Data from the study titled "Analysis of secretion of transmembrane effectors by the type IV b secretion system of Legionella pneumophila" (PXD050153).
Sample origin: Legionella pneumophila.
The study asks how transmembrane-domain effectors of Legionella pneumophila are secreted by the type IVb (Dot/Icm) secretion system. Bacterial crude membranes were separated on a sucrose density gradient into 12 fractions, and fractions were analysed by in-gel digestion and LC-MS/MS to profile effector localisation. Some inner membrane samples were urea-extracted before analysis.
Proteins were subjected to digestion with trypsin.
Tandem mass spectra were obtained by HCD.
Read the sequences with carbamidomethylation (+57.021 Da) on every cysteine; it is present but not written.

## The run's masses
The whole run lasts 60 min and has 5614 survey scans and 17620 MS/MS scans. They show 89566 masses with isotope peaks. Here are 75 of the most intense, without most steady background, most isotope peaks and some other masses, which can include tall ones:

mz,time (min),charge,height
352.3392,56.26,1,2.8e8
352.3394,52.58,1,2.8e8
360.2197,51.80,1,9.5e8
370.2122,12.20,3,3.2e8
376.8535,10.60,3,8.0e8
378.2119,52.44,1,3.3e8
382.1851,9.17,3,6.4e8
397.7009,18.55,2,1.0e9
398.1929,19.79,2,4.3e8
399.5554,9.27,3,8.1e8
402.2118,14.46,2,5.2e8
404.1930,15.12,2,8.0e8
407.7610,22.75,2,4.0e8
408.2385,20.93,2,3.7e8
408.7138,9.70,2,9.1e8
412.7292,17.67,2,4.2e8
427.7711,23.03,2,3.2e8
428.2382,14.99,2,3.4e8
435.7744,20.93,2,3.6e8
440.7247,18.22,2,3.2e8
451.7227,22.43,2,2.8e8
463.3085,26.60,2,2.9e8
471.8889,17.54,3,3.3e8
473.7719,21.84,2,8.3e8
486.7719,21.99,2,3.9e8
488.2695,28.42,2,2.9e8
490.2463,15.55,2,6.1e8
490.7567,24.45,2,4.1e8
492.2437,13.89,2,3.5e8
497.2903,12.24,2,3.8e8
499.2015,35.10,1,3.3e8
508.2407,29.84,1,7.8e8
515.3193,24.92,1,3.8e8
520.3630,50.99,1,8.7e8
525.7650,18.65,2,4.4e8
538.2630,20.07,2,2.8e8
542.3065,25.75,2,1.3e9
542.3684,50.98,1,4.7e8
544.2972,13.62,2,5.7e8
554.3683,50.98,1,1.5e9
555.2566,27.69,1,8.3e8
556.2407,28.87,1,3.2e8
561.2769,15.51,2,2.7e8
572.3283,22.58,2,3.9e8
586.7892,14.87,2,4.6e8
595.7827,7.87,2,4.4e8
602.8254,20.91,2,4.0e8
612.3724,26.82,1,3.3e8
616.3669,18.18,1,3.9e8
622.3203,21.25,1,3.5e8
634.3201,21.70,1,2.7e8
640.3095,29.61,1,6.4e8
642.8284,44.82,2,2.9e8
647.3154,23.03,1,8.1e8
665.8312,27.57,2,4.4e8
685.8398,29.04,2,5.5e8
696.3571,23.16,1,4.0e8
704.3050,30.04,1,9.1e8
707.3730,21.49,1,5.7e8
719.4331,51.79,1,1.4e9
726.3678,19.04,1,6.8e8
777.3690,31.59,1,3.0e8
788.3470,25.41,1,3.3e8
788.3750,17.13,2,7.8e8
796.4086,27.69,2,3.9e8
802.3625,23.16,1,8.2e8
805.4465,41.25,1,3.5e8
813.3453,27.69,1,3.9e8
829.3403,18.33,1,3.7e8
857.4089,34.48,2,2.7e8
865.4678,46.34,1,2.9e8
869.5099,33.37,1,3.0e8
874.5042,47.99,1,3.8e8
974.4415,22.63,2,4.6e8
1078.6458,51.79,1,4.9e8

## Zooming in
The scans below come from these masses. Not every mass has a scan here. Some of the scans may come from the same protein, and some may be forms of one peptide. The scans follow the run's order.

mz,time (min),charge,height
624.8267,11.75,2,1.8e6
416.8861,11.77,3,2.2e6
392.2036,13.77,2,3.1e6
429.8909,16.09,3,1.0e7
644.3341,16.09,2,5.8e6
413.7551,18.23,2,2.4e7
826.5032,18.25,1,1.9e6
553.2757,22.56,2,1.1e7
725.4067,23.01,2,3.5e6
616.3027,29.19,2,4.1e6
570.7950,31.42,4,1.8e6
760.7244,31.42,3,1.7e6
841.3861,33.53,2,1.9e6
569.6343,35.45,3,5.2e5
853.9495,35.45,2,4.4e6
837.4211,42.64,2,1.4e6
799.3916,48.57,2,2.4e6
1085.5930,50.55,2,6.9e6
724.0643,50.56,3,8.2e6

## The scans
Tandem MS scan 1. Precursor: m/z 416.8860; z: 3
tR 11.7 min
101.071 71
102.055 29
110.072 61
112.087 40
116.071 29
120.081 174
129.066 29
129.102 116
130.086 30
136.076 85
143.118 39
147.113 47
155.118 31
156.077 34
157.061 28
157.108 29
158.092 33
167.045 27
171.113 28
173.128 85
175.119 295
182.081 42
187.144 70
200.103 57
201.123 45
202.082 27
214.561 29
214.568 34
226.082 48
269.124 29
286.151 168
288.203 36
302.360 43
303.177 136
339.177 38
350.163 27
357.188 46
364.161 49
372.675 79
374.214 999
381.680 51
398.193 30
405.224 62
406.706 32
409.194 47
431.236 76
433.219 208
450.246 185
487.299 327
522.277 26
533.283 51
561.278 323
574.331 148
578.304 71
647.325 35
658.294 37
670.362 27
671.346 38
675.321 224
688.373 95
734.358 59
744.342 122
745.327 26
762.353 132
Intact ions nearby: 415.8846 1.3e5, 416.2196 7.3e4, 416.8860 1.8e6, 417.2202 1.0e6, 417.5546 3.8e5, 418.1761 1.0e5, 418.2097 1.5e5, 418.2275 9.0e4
Assigned peaks: y1 +R 175.119; y2 +Q 303.177; y3 +A 374.214; y4 +I 487.299; y5 +S 574.331; y6 +N 688.373; b2 +RE 286.151; b3 +F 433.219; b4 +Q 561.278; b5 +N 675.321; b6 +S 762.353; b6 2+ 381.680; y1-H2O 157.108; y1-NH3 158.092; y3-NH3 357.188; y6-H2O 670.362; y6-NH3 671.346; b2-NH3 269.124; b5-NH3 658.294; b6-H2O 744.342; b6-NH3 745.327; b6-H2O 2+ 372.675; a3 405.224; a4 533.283; a5 647.325; a6 734.358; internal SI-CO 173.128; internal AQ 200.103; internal SI 201.123; internal NS 202.082; Q immonium 101.071; E immonium 102.055; R-NH3 immonium 112.087; F immonium 120.081
Assignment: REFQNSIAQR [99%]
From: IcmF protein (icmF, O54529)

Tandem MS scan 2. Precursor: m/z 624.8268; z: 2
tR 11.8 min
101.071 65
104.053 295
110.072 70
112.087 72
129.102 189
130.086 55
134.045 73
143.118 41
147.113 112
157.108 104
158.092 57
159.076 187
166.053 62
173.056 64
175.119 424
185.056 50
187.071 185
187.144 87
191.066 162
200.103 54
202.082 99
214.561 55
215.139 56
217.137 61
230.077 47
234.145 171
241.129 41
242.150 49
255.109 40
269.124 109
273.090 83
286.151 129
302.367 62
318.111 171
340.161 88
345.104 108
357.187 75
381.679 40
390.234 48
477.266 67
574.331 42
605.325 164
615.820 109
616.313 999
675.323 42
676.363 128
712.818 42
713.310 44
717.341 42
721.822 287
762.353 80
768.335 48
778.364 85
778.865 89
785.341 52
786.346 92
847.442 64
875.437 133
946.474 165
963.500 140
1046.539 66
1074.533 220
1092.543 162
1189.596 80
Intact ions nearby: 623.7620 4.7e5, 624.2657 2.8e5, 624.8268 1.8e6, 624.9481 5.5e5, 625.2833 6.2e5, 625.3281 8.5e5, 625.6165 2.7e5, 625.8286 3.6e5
The same neutral mass as scan 1, in a different charge state and at about the same time. The peaks in common include scan 1's b2, b5, b6, b6 2+, y1 and y5.
Assigned peaks: y1 +R 175.119; y5 574.331; y8 +FQN 963.500; y9 +E 1092.543; b2 +RE 286.151; b5 +FQN 675.323; b6 +S 762.353; b6 2+ 381.679; b7 +I 875.437; b8 +A 946.474; b9 +Q 1074.533; y1-H2O 157.108; y1-NH3 158.092; y3-NH3 357.187; b2-NH3 269.124; a7 847.442; a9 1046.539; p-H2O 2+ 615.820; p-NH3 2+ 616.313; Q immonium 101.071; R-NH3 immonium 112.087
Assignment: REFQNSIAQR [99%]
From: IcmF protein (icmF, O54529)

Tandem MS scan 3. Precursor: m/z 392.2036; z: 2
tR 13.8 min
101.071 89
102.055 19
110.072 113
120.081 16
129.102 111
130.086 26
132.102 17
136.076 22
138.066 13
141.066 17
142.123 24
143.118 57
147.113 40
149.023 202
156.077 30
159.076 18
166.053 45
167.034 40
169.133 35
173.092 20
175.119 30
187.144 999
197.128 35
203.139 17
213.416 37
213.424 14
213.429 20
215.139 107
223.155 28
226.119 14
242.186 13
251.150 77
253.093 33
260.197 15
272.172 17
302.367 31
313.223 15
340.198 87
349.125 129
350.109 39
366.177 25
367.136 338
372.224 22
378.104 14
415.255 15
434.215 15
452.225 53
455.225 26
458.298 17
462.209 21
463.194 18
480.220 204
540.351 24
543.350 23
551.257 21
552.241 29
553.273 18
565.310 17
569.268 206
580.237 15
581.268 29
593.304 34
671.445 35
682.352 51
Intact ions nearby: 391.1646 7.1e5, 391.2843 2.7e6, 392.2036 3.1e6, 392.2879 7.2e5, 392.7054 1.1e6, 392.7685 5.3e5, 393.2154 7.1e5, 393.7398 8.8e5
Assigned peaks: y2 +IA 203.139; y3 +H 340.198; y4 +D 455.225; y5 +N 569.268; y6 +L 682.352; b2 +TL 215.139; b5 +NDH 581.268; y5-H2O 551.257; y5-NH3 552.241; b2-H2O 197.128; a2 187.144; a5 553.273; internal HI-CO 223.155; internal HI 251.150; internal DH 253.093; internal DHI 366.177; internal NDH 367.136; internal LNDH 480.220; H immonium 110.072
Assignment: TLNDHIA [98%]
From: IcmF protein (icmF, O54529)

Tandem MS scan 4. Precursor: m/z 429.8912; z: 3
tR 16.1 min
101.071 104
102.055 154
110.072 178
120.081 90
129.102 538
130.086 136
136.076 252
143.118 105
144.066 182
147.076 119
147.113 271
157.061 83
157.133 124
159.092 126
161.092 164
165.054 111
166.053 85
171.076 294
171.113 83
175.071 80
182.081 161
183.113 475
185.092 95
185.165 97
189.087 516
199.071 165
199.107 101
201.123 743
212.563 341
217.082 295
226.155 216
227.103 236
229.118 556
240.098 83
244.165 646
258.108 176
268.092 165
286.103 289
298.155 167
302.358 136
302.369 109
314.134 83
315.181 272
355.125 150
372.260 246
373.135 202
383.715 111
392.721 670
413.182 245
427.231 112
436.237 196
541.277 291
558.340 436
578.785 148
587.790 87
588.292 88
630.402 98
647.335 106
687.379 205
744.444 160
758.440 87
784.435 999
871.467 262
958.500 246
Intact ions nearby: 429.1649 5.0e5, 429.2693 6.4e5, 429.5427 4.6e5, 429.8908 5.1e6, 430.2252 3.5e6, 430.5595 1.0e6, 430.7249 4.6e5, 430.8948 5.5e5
Assigned peaks: y1 +K 147.113; y2 +P 244.165; y3 +K 372.260; y4 +W 558.340; y5 +E 687.379; y6 +P 784.435; y6 2+ 392.721; y7 +S 871.467; y7 2+ 436.237; y8 +S 958.500; y10 2+ +DT 587.790; b2 +LD 229.118; y1-H2O 129.102; y1-NH3 130.086; y2-H2O 226.155; y6-H2O 2+ 383.715; y7-H2O 2+ 427.231; y10-H2O 2+ 578.785; a2 201.123; internal SS-CO 147.076; internal SS-H2O 157.061; internal TS-CO 161.092; internal TS-H2O 171.076; internal SS 175.071; internal SP 185.092; internal TS 189.087; internal DT-H2O 199.071; internal PE-CO 199.107; internal DT 217.082; internal PE 227.103; internal SPE 314.134; internal WK 315.181; internal PEW 413.182; internal PEWK 541.277; E immonium 102.055; W immonium 159.092; y10 2+ iso1 588.292
Assignment: LDTSSPEWKPK [99%]
From: IcmF protein (icmF, O54529)

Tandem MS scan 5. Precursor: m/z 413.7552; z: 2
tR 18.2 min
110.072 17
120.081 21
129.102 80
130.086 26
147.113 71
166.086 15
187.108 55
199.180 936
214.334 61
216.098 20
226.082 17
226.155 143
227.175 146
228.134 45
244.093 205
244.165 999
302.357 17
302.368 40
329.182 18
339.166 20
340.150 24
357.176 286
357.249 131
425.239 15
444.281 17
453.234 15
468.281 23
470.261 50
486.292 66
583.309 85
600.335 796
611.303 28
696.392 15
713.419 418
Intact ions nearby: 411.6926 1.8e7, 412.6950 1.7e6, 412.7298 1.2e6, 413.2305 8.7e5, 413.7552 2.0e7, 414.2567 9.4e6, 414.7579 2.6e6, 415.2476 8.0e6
Assigned peaks: y1 +K 147.113; y2 +P 244.165; y3 +L 357.249; y4 +E 486.292; y5 +N 600.335; y6 +I 713.419; b2 +II 227.175; b4 +NE 470.261; y1-H2O 129.102; y1-NH3 130.086; y2-H2O 226.155; y4-H2O 468.281; y5-NH3 583.309; y6-NH3 696.392; b4-NH3 453.234; a2 199.180; internal NE-CO 216.098; internal NE-H2O 226.082; internal IN 228.134; internal NE 244.093; internal INE-H2O 339.166; internal INE 357.176
Assignment: IINELPK [99%]
From: IcmF protein (icmF, O54529)

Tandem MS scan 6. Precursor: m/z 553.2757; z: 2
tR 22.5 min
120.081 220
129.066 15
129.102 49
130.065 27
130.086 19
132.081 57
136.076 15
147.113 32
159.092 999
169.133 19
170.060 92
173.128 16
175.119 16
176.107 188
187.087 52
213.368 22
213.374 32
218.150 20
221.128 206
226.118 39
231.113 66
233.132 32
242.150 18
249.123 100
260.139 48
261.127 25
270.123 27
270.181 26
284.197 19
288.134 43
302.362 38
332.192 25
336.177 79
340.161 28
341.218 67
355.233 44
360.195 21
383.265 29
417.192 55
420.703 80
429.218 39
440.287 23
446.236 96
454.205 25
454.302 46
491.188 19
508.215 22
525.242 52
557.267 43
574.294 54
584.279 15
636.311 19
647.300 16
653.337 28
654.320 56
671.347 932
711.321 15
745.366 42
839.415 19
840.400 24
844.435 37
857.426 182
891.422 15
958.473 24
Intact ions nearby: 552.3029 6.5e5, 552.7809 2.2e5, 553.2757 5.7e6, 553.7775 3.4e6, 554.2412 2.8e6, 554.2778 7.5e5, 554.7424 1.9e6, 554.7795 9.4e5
Assigned peaks: y1 +K 147.113; y2 +A 218.150; y3 +N 332.192; y4 +N 446.236; y5 +Q 574.294; y6 +P 671.347; y6 2+ 336.177; y7 +W 857.426; y7 2+ 429.218; y8 +T 958.473; b2 +FT 249.123; y1-H2O 129.102; y1-NH3 130.086; y5-NH3 557.267; y6-NH3 654.320; y7-NH3 840.400; y7-NH3 2+ 420.703; b2-H2O 231.113; b3-H2O 417.192; a2 221.128; internal PQ 226.118; internal TW-CO 260.139; internal TW-H2O 270.123; internal TW 288.134; internal PQN 340.161; internal PQNN 454.205; internal PQNNA 525.242; F immonium 120.081; W immonium 159.092
Assignment: FTWPQNNAK [99%]
From: IcmF protein (icmF, O54529)

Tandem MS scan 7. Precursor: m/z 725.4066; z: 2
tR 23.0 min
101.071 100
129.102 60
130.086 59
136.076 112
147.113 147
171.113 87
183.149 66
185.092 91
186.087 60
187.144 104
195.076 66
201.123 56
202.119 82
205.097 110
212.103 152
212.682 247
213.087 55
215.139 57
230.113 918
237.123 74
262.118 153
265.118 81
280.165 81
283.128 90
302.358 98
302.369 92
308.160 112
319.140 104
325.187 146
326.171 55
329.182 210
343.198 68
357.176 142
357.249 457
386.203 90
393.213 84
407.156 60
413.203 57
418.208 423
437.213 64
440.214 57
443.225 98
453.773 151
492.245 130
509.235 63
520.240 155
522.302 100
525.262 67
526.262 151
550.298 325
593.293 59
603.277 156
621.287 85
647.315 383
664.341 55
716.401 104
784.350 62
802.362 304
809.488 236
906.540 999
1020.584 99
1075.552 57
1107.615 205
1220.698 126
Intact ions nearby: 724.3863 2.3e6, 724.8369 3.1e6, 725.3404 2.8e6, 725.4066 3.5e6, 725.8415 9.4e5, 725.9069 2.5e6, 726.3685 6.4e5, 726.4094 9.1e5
Assigned peaks: y1 +K 147.113; y3 +PI 357.249; y7 809.488; y8 +P 906.540; y8 2+ 453.773; y9 +N 1020.584; y10 +S 1107.615; y11 +L 1220.698; b2 +QT 230.113; b3 +L 343.198; y1-H2O 129.102; y1-NH3 130.086; b2-H2O 212.103; b2-NH3 213.087; b3-H2O 325.187; b3-NH3 326.171; b4-NH3 413.203; b5-H2O 526.262; b10-H2O 1075.552; a1 101.071; a2 202.119; p-H2O 2+ 716.401; internal TL-CO 187.144; internal LS 201.123; internal TL 215.139; internal NPPQ 437.213; internal PPQNI 550.298
Assignment: QTLSNPPQNIPIK [99%]
From: IcmF protein (icmF, O54529)

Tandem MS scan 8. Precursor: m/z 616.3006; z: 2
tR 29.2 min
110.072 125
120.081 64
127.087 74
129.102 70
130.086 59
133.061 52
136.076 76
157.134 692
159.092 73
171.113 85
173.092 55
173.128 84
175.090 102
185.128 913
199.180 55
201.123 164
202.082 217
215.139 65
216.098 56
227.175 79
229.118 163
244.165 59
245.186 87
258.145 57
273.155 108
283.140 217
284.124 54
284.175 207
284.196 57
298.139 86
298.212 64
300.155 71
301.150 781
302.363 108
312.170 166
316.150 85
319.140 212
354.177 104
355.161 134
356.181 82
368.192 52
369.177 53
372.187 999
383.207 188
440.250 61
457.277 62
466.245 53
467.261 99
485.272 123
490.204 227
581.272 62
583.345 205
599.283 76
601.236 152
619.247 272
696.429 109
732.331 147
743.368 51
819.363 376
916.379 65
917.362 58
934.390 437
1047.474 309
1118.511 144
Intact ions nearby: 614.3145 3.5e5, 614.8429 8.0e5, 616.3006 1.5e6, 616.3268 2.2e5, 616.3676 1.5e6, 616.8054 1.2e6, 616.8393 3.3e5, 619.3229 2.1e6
Assigned peaks: y2 +HY 319.140; y4 +GN 490.204; y5 +E 619.247; y6 +I 732.331; y7 +S 819.363; y8 +D 934.390; y9 +L 1047.474; y10 +A 1118.511; b2 +LA 185.128; b3 +L 298.212; y5-H2O 601.236; y8-H2O 916.379; y8-NH3 917.362; a2 157.134; internal SI-CO 173.128; internal SI 201.123; internal LD 229.118; internal LDS-H2O 298.139; internal ALD 300.155; internal LDS 316.150; H immonium 110.072; Y immonium 136.076
Assignment: LALDSIEGNHY [99%]
From: IcmF protein (icmF, O54529)

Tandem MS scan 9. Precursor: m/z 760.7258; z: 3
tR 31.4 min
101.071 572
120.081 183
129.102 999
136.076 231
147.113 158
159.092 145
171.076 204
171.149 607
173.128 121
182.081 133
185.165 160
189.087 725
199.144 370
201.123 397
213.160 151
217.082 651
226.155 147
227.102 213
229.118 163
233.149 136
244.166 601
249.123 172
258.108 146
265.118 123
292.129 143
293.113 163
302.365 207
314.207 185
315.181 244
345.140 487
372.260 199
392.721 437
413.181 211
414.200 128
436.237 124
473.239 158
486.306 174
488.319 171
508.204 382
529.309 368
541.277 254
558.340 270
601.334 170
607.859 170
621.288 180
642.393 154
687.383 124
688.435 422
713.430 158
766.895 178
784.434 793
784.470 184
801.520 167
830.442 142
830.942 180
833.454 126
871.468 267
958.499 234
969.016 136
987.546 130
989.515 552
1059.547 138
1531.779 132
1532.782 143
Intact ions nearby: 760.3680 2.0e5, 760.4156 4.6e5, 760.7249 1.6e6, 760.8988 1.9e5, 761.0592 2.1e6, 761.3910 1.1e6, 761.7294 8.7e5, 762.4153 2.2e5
Against scan 4, this peptide measures about 992.50 Da heavier. Recurring here: scan 4's y3, y4, y5, y6, y6 2+, y7, y7 2+ and y8.
Assigned peaks: y1 +K 147.113; y2 +P 244.166; y3 +K 372.260; y4 +W 558.340; y5 +E 687.383; y6 +P 784.434; y6 2+ 392.721; y7 +S 871.468; y7 2+ 436.237; y8 +S 958.499; y9 +T 1059.547; y13 1531.779; y14 2+ +K 830.442; b2 +SE 217.082; b3 +Q 345.140; b4 +Y 508.204; b5 +I 621.288; y1-H2O 129.102; y2-H2O 226.155; a2 189.087; internal PEW 413.181; internal PFLD 473.239; internal IKPF 486.306; internal PEWK 541.277; Q immonium 101.071; F immonium 120.081; Y immonium 136.076; W immonium 159.092; y14 2+ iso1 830.942; y13 iso1 1532.782
Assignment: SEQYIKPFLDTSSPEWKPK [99%]
From: IcmF protein (icmF, O54529)

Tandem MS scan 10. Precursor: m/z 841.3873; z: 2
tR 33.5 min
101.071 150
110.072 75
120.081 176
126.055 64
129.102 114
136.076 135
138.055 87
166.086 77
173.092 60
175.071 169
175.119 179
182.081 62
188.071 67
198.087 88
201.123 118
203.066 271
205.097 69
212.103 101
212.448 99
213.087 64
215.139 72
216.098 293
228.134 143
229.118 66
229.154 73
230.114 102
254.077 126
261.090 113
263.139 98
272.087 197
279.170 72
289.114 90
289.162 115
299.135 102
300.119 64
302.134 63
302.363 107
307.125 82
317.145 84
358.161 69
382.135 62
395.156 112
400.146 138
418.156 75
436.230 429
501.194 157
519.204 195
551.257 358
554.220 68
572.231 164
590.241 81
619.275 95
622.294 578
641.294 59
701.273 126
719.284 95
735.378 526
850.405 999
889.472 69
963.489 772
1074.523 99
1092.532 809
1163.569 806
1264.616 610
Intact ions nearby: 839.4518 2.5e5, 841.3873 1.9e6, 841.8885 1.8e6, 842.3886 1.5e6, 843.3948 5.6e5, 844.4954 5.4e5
Assigned peaks: y1 +R 175.119; y2 +N 289.162; y3 +F 436.230; y4 +D 551.257; y5 +A 622.294; y6 +I 735.378; y7 +D 850.405; y8 +I 963.489; y9 +E 1092.532; y10 +A 1163.569; y11 +T 1264.616; b2 +DS 203.066; b4 +SQ 418.156; b5 +T 519.204; b6 +A 590.241; b7 +E 719.284; y9-H2O 1074.523; b3-H2O 272.087; b4-H2O 400.146; b5-H2O 501.194; b6-H2O 572.231; b7-H2O 701.273; a2 175.071; internal TA 173.092; internal SQ-H2O 198.087; internal ID-CO 201.123; internal QT-H2O 212.103; internal SQ 216.098; internal ID 229.118; internal QT 230.114; internal SQT-H2O 299.135; internal TAE 302.134; internal SQT 317.145; internal EID 358.161; Q immonium 101.071; F immonium 120.081
Assignment: DSSQTAEIDIADFNR [99%]
From: IcmF protein (icmF, O54529)

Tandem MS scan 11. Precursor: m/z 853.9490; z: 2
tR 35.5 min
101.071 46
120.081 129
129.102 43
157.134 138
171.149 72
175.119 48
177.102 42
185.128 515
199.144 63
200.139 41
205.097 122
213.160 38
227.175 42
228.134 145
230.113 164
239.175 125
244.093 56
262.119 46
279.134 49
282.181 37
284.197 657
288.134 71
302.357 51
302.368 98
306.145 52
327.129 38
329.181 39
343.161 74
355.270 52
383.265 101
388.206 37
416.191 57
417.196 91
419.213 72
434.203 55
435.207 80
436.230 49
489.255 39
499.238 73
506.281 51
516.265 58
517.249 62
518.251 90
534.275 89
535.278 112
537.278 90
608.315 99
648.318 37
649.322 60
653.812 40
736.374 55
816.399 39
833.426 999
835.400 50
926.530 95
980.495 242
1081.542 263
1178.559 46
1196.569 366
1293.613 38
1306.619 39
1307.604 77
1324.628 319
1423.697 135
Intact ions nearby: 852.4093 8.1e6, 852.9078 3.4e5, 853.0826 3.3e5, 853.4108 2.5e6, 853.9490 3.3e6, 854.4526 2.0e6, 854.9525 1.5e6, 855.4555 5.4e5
Assigned peaks: y1 +R 175.119; y3 +NF 436.230; y4 +T 537.278; y5 +A 608.315; y6 +Q 736.374; y7 +P 833.426; y8 +F 980.495; y9 +T 1081.542; y10 +D 1196.569; y11 +Q 1324.628; y12 +V 1423.697; b2 +AL 185.128; b3 +V 284.197; b4 +V 383.265; y7-NH3 816.399; y10-H2O 1178.559; y11-H2O 1306.619; y11-NH3 1307.604; y11-H2O 2+ 653.812; a2 157.134; a4 355.270; internal VV-CO 171.149; internal VV 199.144; internal VQ-CO 200.139; internal LV 213.160; internal VQ 228.134; internal QD 244.093; internal NF 262.119; internal VQD 343.161; internal ATNF 434.203; Q immonium 101.071; F immonium 120.081
Assignment: ALVVQDTFPQATNFR [99%]
From: IcmF protein (icmF, O54529)

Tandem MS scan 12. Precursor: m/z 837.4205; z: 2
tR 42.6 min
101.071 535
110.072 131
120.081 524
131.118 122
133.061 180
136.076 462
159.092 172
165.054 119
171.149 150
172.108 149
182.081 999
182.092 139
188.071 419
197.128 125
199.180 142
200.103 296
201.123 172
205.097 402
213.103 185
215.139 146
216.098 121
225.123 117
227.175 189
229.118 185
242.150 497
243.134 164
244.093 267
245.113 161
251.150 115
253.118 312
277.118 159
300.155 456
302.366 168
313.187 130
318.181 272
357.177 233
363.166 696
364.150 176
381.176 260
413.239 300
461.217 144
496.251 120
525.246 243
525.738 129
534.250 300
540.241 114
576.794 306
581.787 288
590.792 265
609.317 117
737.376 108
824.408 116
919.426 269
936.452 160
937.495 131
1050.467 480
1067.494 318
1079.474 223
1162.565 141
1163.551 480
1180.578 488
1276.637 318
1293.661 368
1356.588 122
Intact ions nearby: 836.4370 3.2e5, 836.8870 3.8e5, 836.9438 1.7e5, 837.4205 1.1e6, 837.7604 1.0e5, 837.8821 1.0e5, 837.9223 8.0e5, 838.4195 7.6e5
Assigned peaks: y1 +Y 182.081; y2 +A 253.118; y3 +Q 381.176; b2 +QD 244.093; b3 +L 357.177; b8 936.452; b9 +M 1067.494; b9 2+ 534.250; b10 +L 1180.578; b10 2+ 590.792; b11 +I 1293.661; y3-H2O 363.166; y3-NH3 364.150; b8-NH3 919.426; b9-NH3 1050.467; b9-H2O 2+ 525.246; b9-NH3 2+ 525.738; b10-H2O 1162.565; b10-NH3 1163.551; b10-H2O 2+ 581.787; b11-NH3 1276.637; a1 101.071; a2 216.098; internal QA-CO 172.108; internal LI-CO 199.180; internal QA 200.103; internal LS 201.123; internal LI 227.175; internal DL 229.118; internal QL 242.150; internal LH 251.150; internal IQA 313.187; H immonium 110.072; Y immonium 136.076
Assignment: QDLSQLHNMLIQAY [99%]
From: IcmF protein (icmF, O54529)

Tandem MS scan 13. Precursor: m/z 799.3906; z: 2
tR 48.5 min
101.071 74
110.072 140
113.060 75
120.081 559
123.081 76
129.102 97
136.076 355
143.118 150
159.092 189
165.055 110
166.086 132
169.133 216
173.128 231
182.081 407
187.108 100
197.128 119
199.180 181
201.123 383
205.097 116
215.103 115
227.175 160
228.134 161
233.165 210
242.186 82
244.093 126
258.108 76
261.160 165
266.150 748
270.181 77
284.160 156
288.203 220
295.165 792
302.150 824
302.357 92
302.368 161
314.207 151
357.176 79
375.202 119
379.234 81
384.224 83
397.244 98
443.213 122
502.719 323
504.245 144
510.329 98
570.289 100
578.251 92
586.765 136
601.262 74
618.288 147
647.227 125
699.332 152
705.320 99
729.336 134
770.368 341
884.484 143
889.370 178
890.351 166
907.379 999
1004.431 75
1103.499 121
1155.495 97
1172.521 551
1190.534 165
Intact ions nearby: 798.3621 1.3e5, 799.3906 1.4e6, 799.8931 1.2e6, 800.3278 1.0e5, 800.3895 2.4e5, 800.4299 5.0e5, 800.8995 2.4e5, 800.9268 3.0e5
Assigned peaks: y1 +Y 182.081; y2 +L 295.165; b2 +FL 261.160; b3 +N 375.202; b4 +E 504.245; b5 +N 618.288; b6 +S 705.320; b8 +SD 907.379; b9 +P 1004.431; b10 +V 1103.499; b11 +S 1190.534; b5-NH3 601.262; b8-H2O 889.370; b8-NH3 890.351; b11-H2O 1172.521; a2 233.165; internal PV-CO 169.133; internal SL-CO 173.128; internal VS 187.108; internal PV 197.128; internal LL-CO 199.180; internal SL 201.123; internal LL 227.175; internal LN 228.134; internal NE 244.093; internal PVS-H2O 266.150; internal PVS 284.160; internal SLL 314.207; internal LNE 357.176; internal PVSL 397.244; internal PVSLL 510.329; F immonium 120.081; Y immonium 136.076
Assignment: FLNENSSDPVSLLY [50%]; FINENSSDPVSLLY [50%]
These differ only by I and L, which have the same mass.
From: IcmF protein (icmF, O54529)

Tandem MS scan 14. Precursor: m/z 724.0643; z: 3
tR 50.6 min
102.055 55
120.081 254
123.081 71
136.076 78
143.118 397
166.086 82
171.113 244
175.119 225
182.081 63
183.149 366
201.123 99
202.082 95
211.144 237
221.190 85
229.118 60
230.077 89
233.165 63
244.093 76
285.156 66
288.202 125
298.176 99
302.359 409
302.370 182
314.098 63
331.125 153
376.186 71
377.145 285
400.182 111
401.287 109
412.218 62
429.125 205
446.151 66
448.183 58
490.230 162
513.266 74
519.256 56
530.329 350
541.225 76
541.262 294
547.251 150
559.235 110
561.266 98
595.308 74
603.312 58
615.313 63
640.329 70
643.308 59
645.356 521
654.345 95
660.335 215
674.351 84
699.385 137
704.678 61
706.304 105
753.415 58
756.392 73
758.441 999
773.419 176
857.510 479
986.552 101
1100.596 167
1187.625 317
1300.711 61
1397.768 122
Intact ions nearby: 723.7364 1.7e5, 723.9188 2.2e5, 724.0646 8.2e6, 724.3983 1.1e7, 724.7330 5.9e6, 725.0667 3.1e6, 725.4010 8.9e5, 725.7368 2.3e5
Assigned peaks: y1 +R 175.119; y2 +I 288.202; y3 +L 401.287; y4 +E 530.329; y5 +D 645.356; y6 +I 758.441; y7 +V 857.510; y8 +E 986.552; y9 +N 1100.596; y10 +S 1187.625; y11 +I 1300.711; y12 +P 1397.768; y12 2+ 699.385; b2 +AV 171.113; b3 +N 285.156; b4 +D 400.182; b5 +F 547.251; b6 +I 660.335; b7 +L 773.419; b6-NH3 643.308; b7-NH3 756.392; a2 143.118; a5 519.256; internal LP-CO 183.149; internal IS 201.123; internal SN 202.082; internal LP 211.144; internal EV 229.118; internal ND 230.077; internal NE 244.093; internal PIS 298.176; internal SNE 331.125; internal DFI 376.186; internal NDF 377.145; internal PISN 412.218; internal NDFI 490.230; internal PISNE 541.262; internal PISNEV 640.329; E immonium 102.055; F immonium 120.081
Assignment: AVNDFILPISNEVIDELIR [99%]
From: IcmF protein (icmF, O54529)

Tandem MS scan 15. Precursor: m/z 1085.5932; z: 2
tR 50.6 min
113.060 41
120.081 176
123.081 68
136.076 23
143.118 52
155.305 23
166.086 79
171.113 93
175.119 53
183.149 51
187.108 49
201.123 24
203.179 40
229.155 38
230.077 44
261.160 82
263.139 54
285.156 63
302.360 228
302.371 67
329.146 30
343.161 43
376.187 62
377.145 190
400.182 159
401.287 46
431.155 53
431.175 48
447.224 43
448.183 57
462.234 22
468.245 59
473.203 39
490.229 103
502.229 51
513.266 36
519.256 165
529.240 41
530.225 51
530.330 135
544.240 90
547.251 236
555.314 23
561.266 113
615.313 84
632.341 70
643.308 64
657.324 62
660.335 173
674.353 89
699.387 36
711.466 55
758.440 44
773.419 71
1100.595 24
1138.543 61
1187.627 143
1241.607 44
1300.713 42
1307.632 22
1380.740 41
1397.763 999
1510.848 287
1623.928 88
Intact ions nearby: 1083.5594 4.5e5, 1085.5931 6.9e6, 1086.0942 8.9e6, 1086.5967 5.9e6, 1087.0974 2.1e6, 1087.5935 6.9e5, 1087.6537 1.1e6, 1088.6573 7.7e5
Same neutral mass as scan 14, at another charge and at about the same time. Shared peaks include scan 14's y3, y4, y6, y9, y10, y11, y12 and y12 2+.
Assigned peaks: y1 +R 175.119; y3 +LI 401.287; y4 +E 530.330; y6 +ID 758.440; y9 +NEV 1100.595; y10 +S 1187.627; y11 +I 1300.713; y12 +P 1397.763; y12 2+ 699.387; y13 +L 1510.848; y14 +I 1623.928; b2 +AV 171.113; b3 +N 285.156; b4 +D 400.182; b5 +F 547.251; b6 +I 660.335; b7 +L 773.419; y12-NH3 1380.740; b5-H2O 529.240; b5-NH3 530.225; b6-NH3 643.308; a2 143.118; a5 519.256; a6 632.341; internal IS 201.123; internal ND 230.077; internal FI 261.160; internal VND 329.146; internal NEV 343.161; internal DFI 376.187; internal NDF 377.145; internal NDFI 490.229; F immonium 120.081
Assignment: AVNDFILPISNEVIDELIR [99%]
From: IcmF protein (icmF, O54529)

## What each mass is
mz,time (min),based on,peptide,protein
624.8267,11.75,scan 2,REFQNSIAQR,icmF
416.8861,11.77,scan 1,REFQNSIAQR,icmF
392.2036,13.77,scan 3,TLNDHIA,icmF
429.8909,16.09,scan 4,LDTSSPEWKPK,icmF
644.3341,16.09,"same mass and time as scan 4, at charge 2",LDTSSPEWKPK,icmF
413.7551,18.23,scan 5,IINELPK,icmF
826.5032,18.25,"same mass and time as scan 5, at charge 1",IINELPK,icmF
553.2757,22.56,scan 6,FTWPQNNAK,icmF
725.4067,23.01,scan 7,QTLSNPPQNIPIK,icmF
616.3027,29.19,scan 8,LALDSIEGNHY,icmF
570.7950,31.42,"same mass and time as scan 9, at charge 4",SEQYIKPFLDTSSPEWKPK,icmF
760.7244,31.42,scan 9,SEQYIKPFLDTSSPEWKPK,icmF
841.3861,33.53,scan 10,DSSQTAEIDIADFNR,icmF
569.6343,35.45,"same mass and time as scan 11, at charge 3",ALVVQDTFPQATNFR,icmF
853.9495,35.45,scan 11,ALVVQDTFPQATNFR,icmF
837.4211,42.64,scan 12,QDLSQLHNMLIQAY,icmF
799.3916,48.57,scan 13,FLNENSSDPVSLLY (I or L uncertain),icmF
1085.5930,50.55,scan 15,AVNDFILPISNEVIDELIR,icmF
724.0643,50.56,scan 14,AVNDFILPISNEVIDELIR,icmF

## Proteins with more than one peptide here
- Scans 1, 2, 3, 4, 5, 6, 7, 8, 9, 10, 11, 12, 13, 14 and 15: 13 peptides of IcmF protein (icmF, O54529). These scans cover residues 276-290, 479-491, 550-556, 571-584, 699-712, 755-764, 768-782, 794-831, 886-905 and 967-973 of its 973 residues.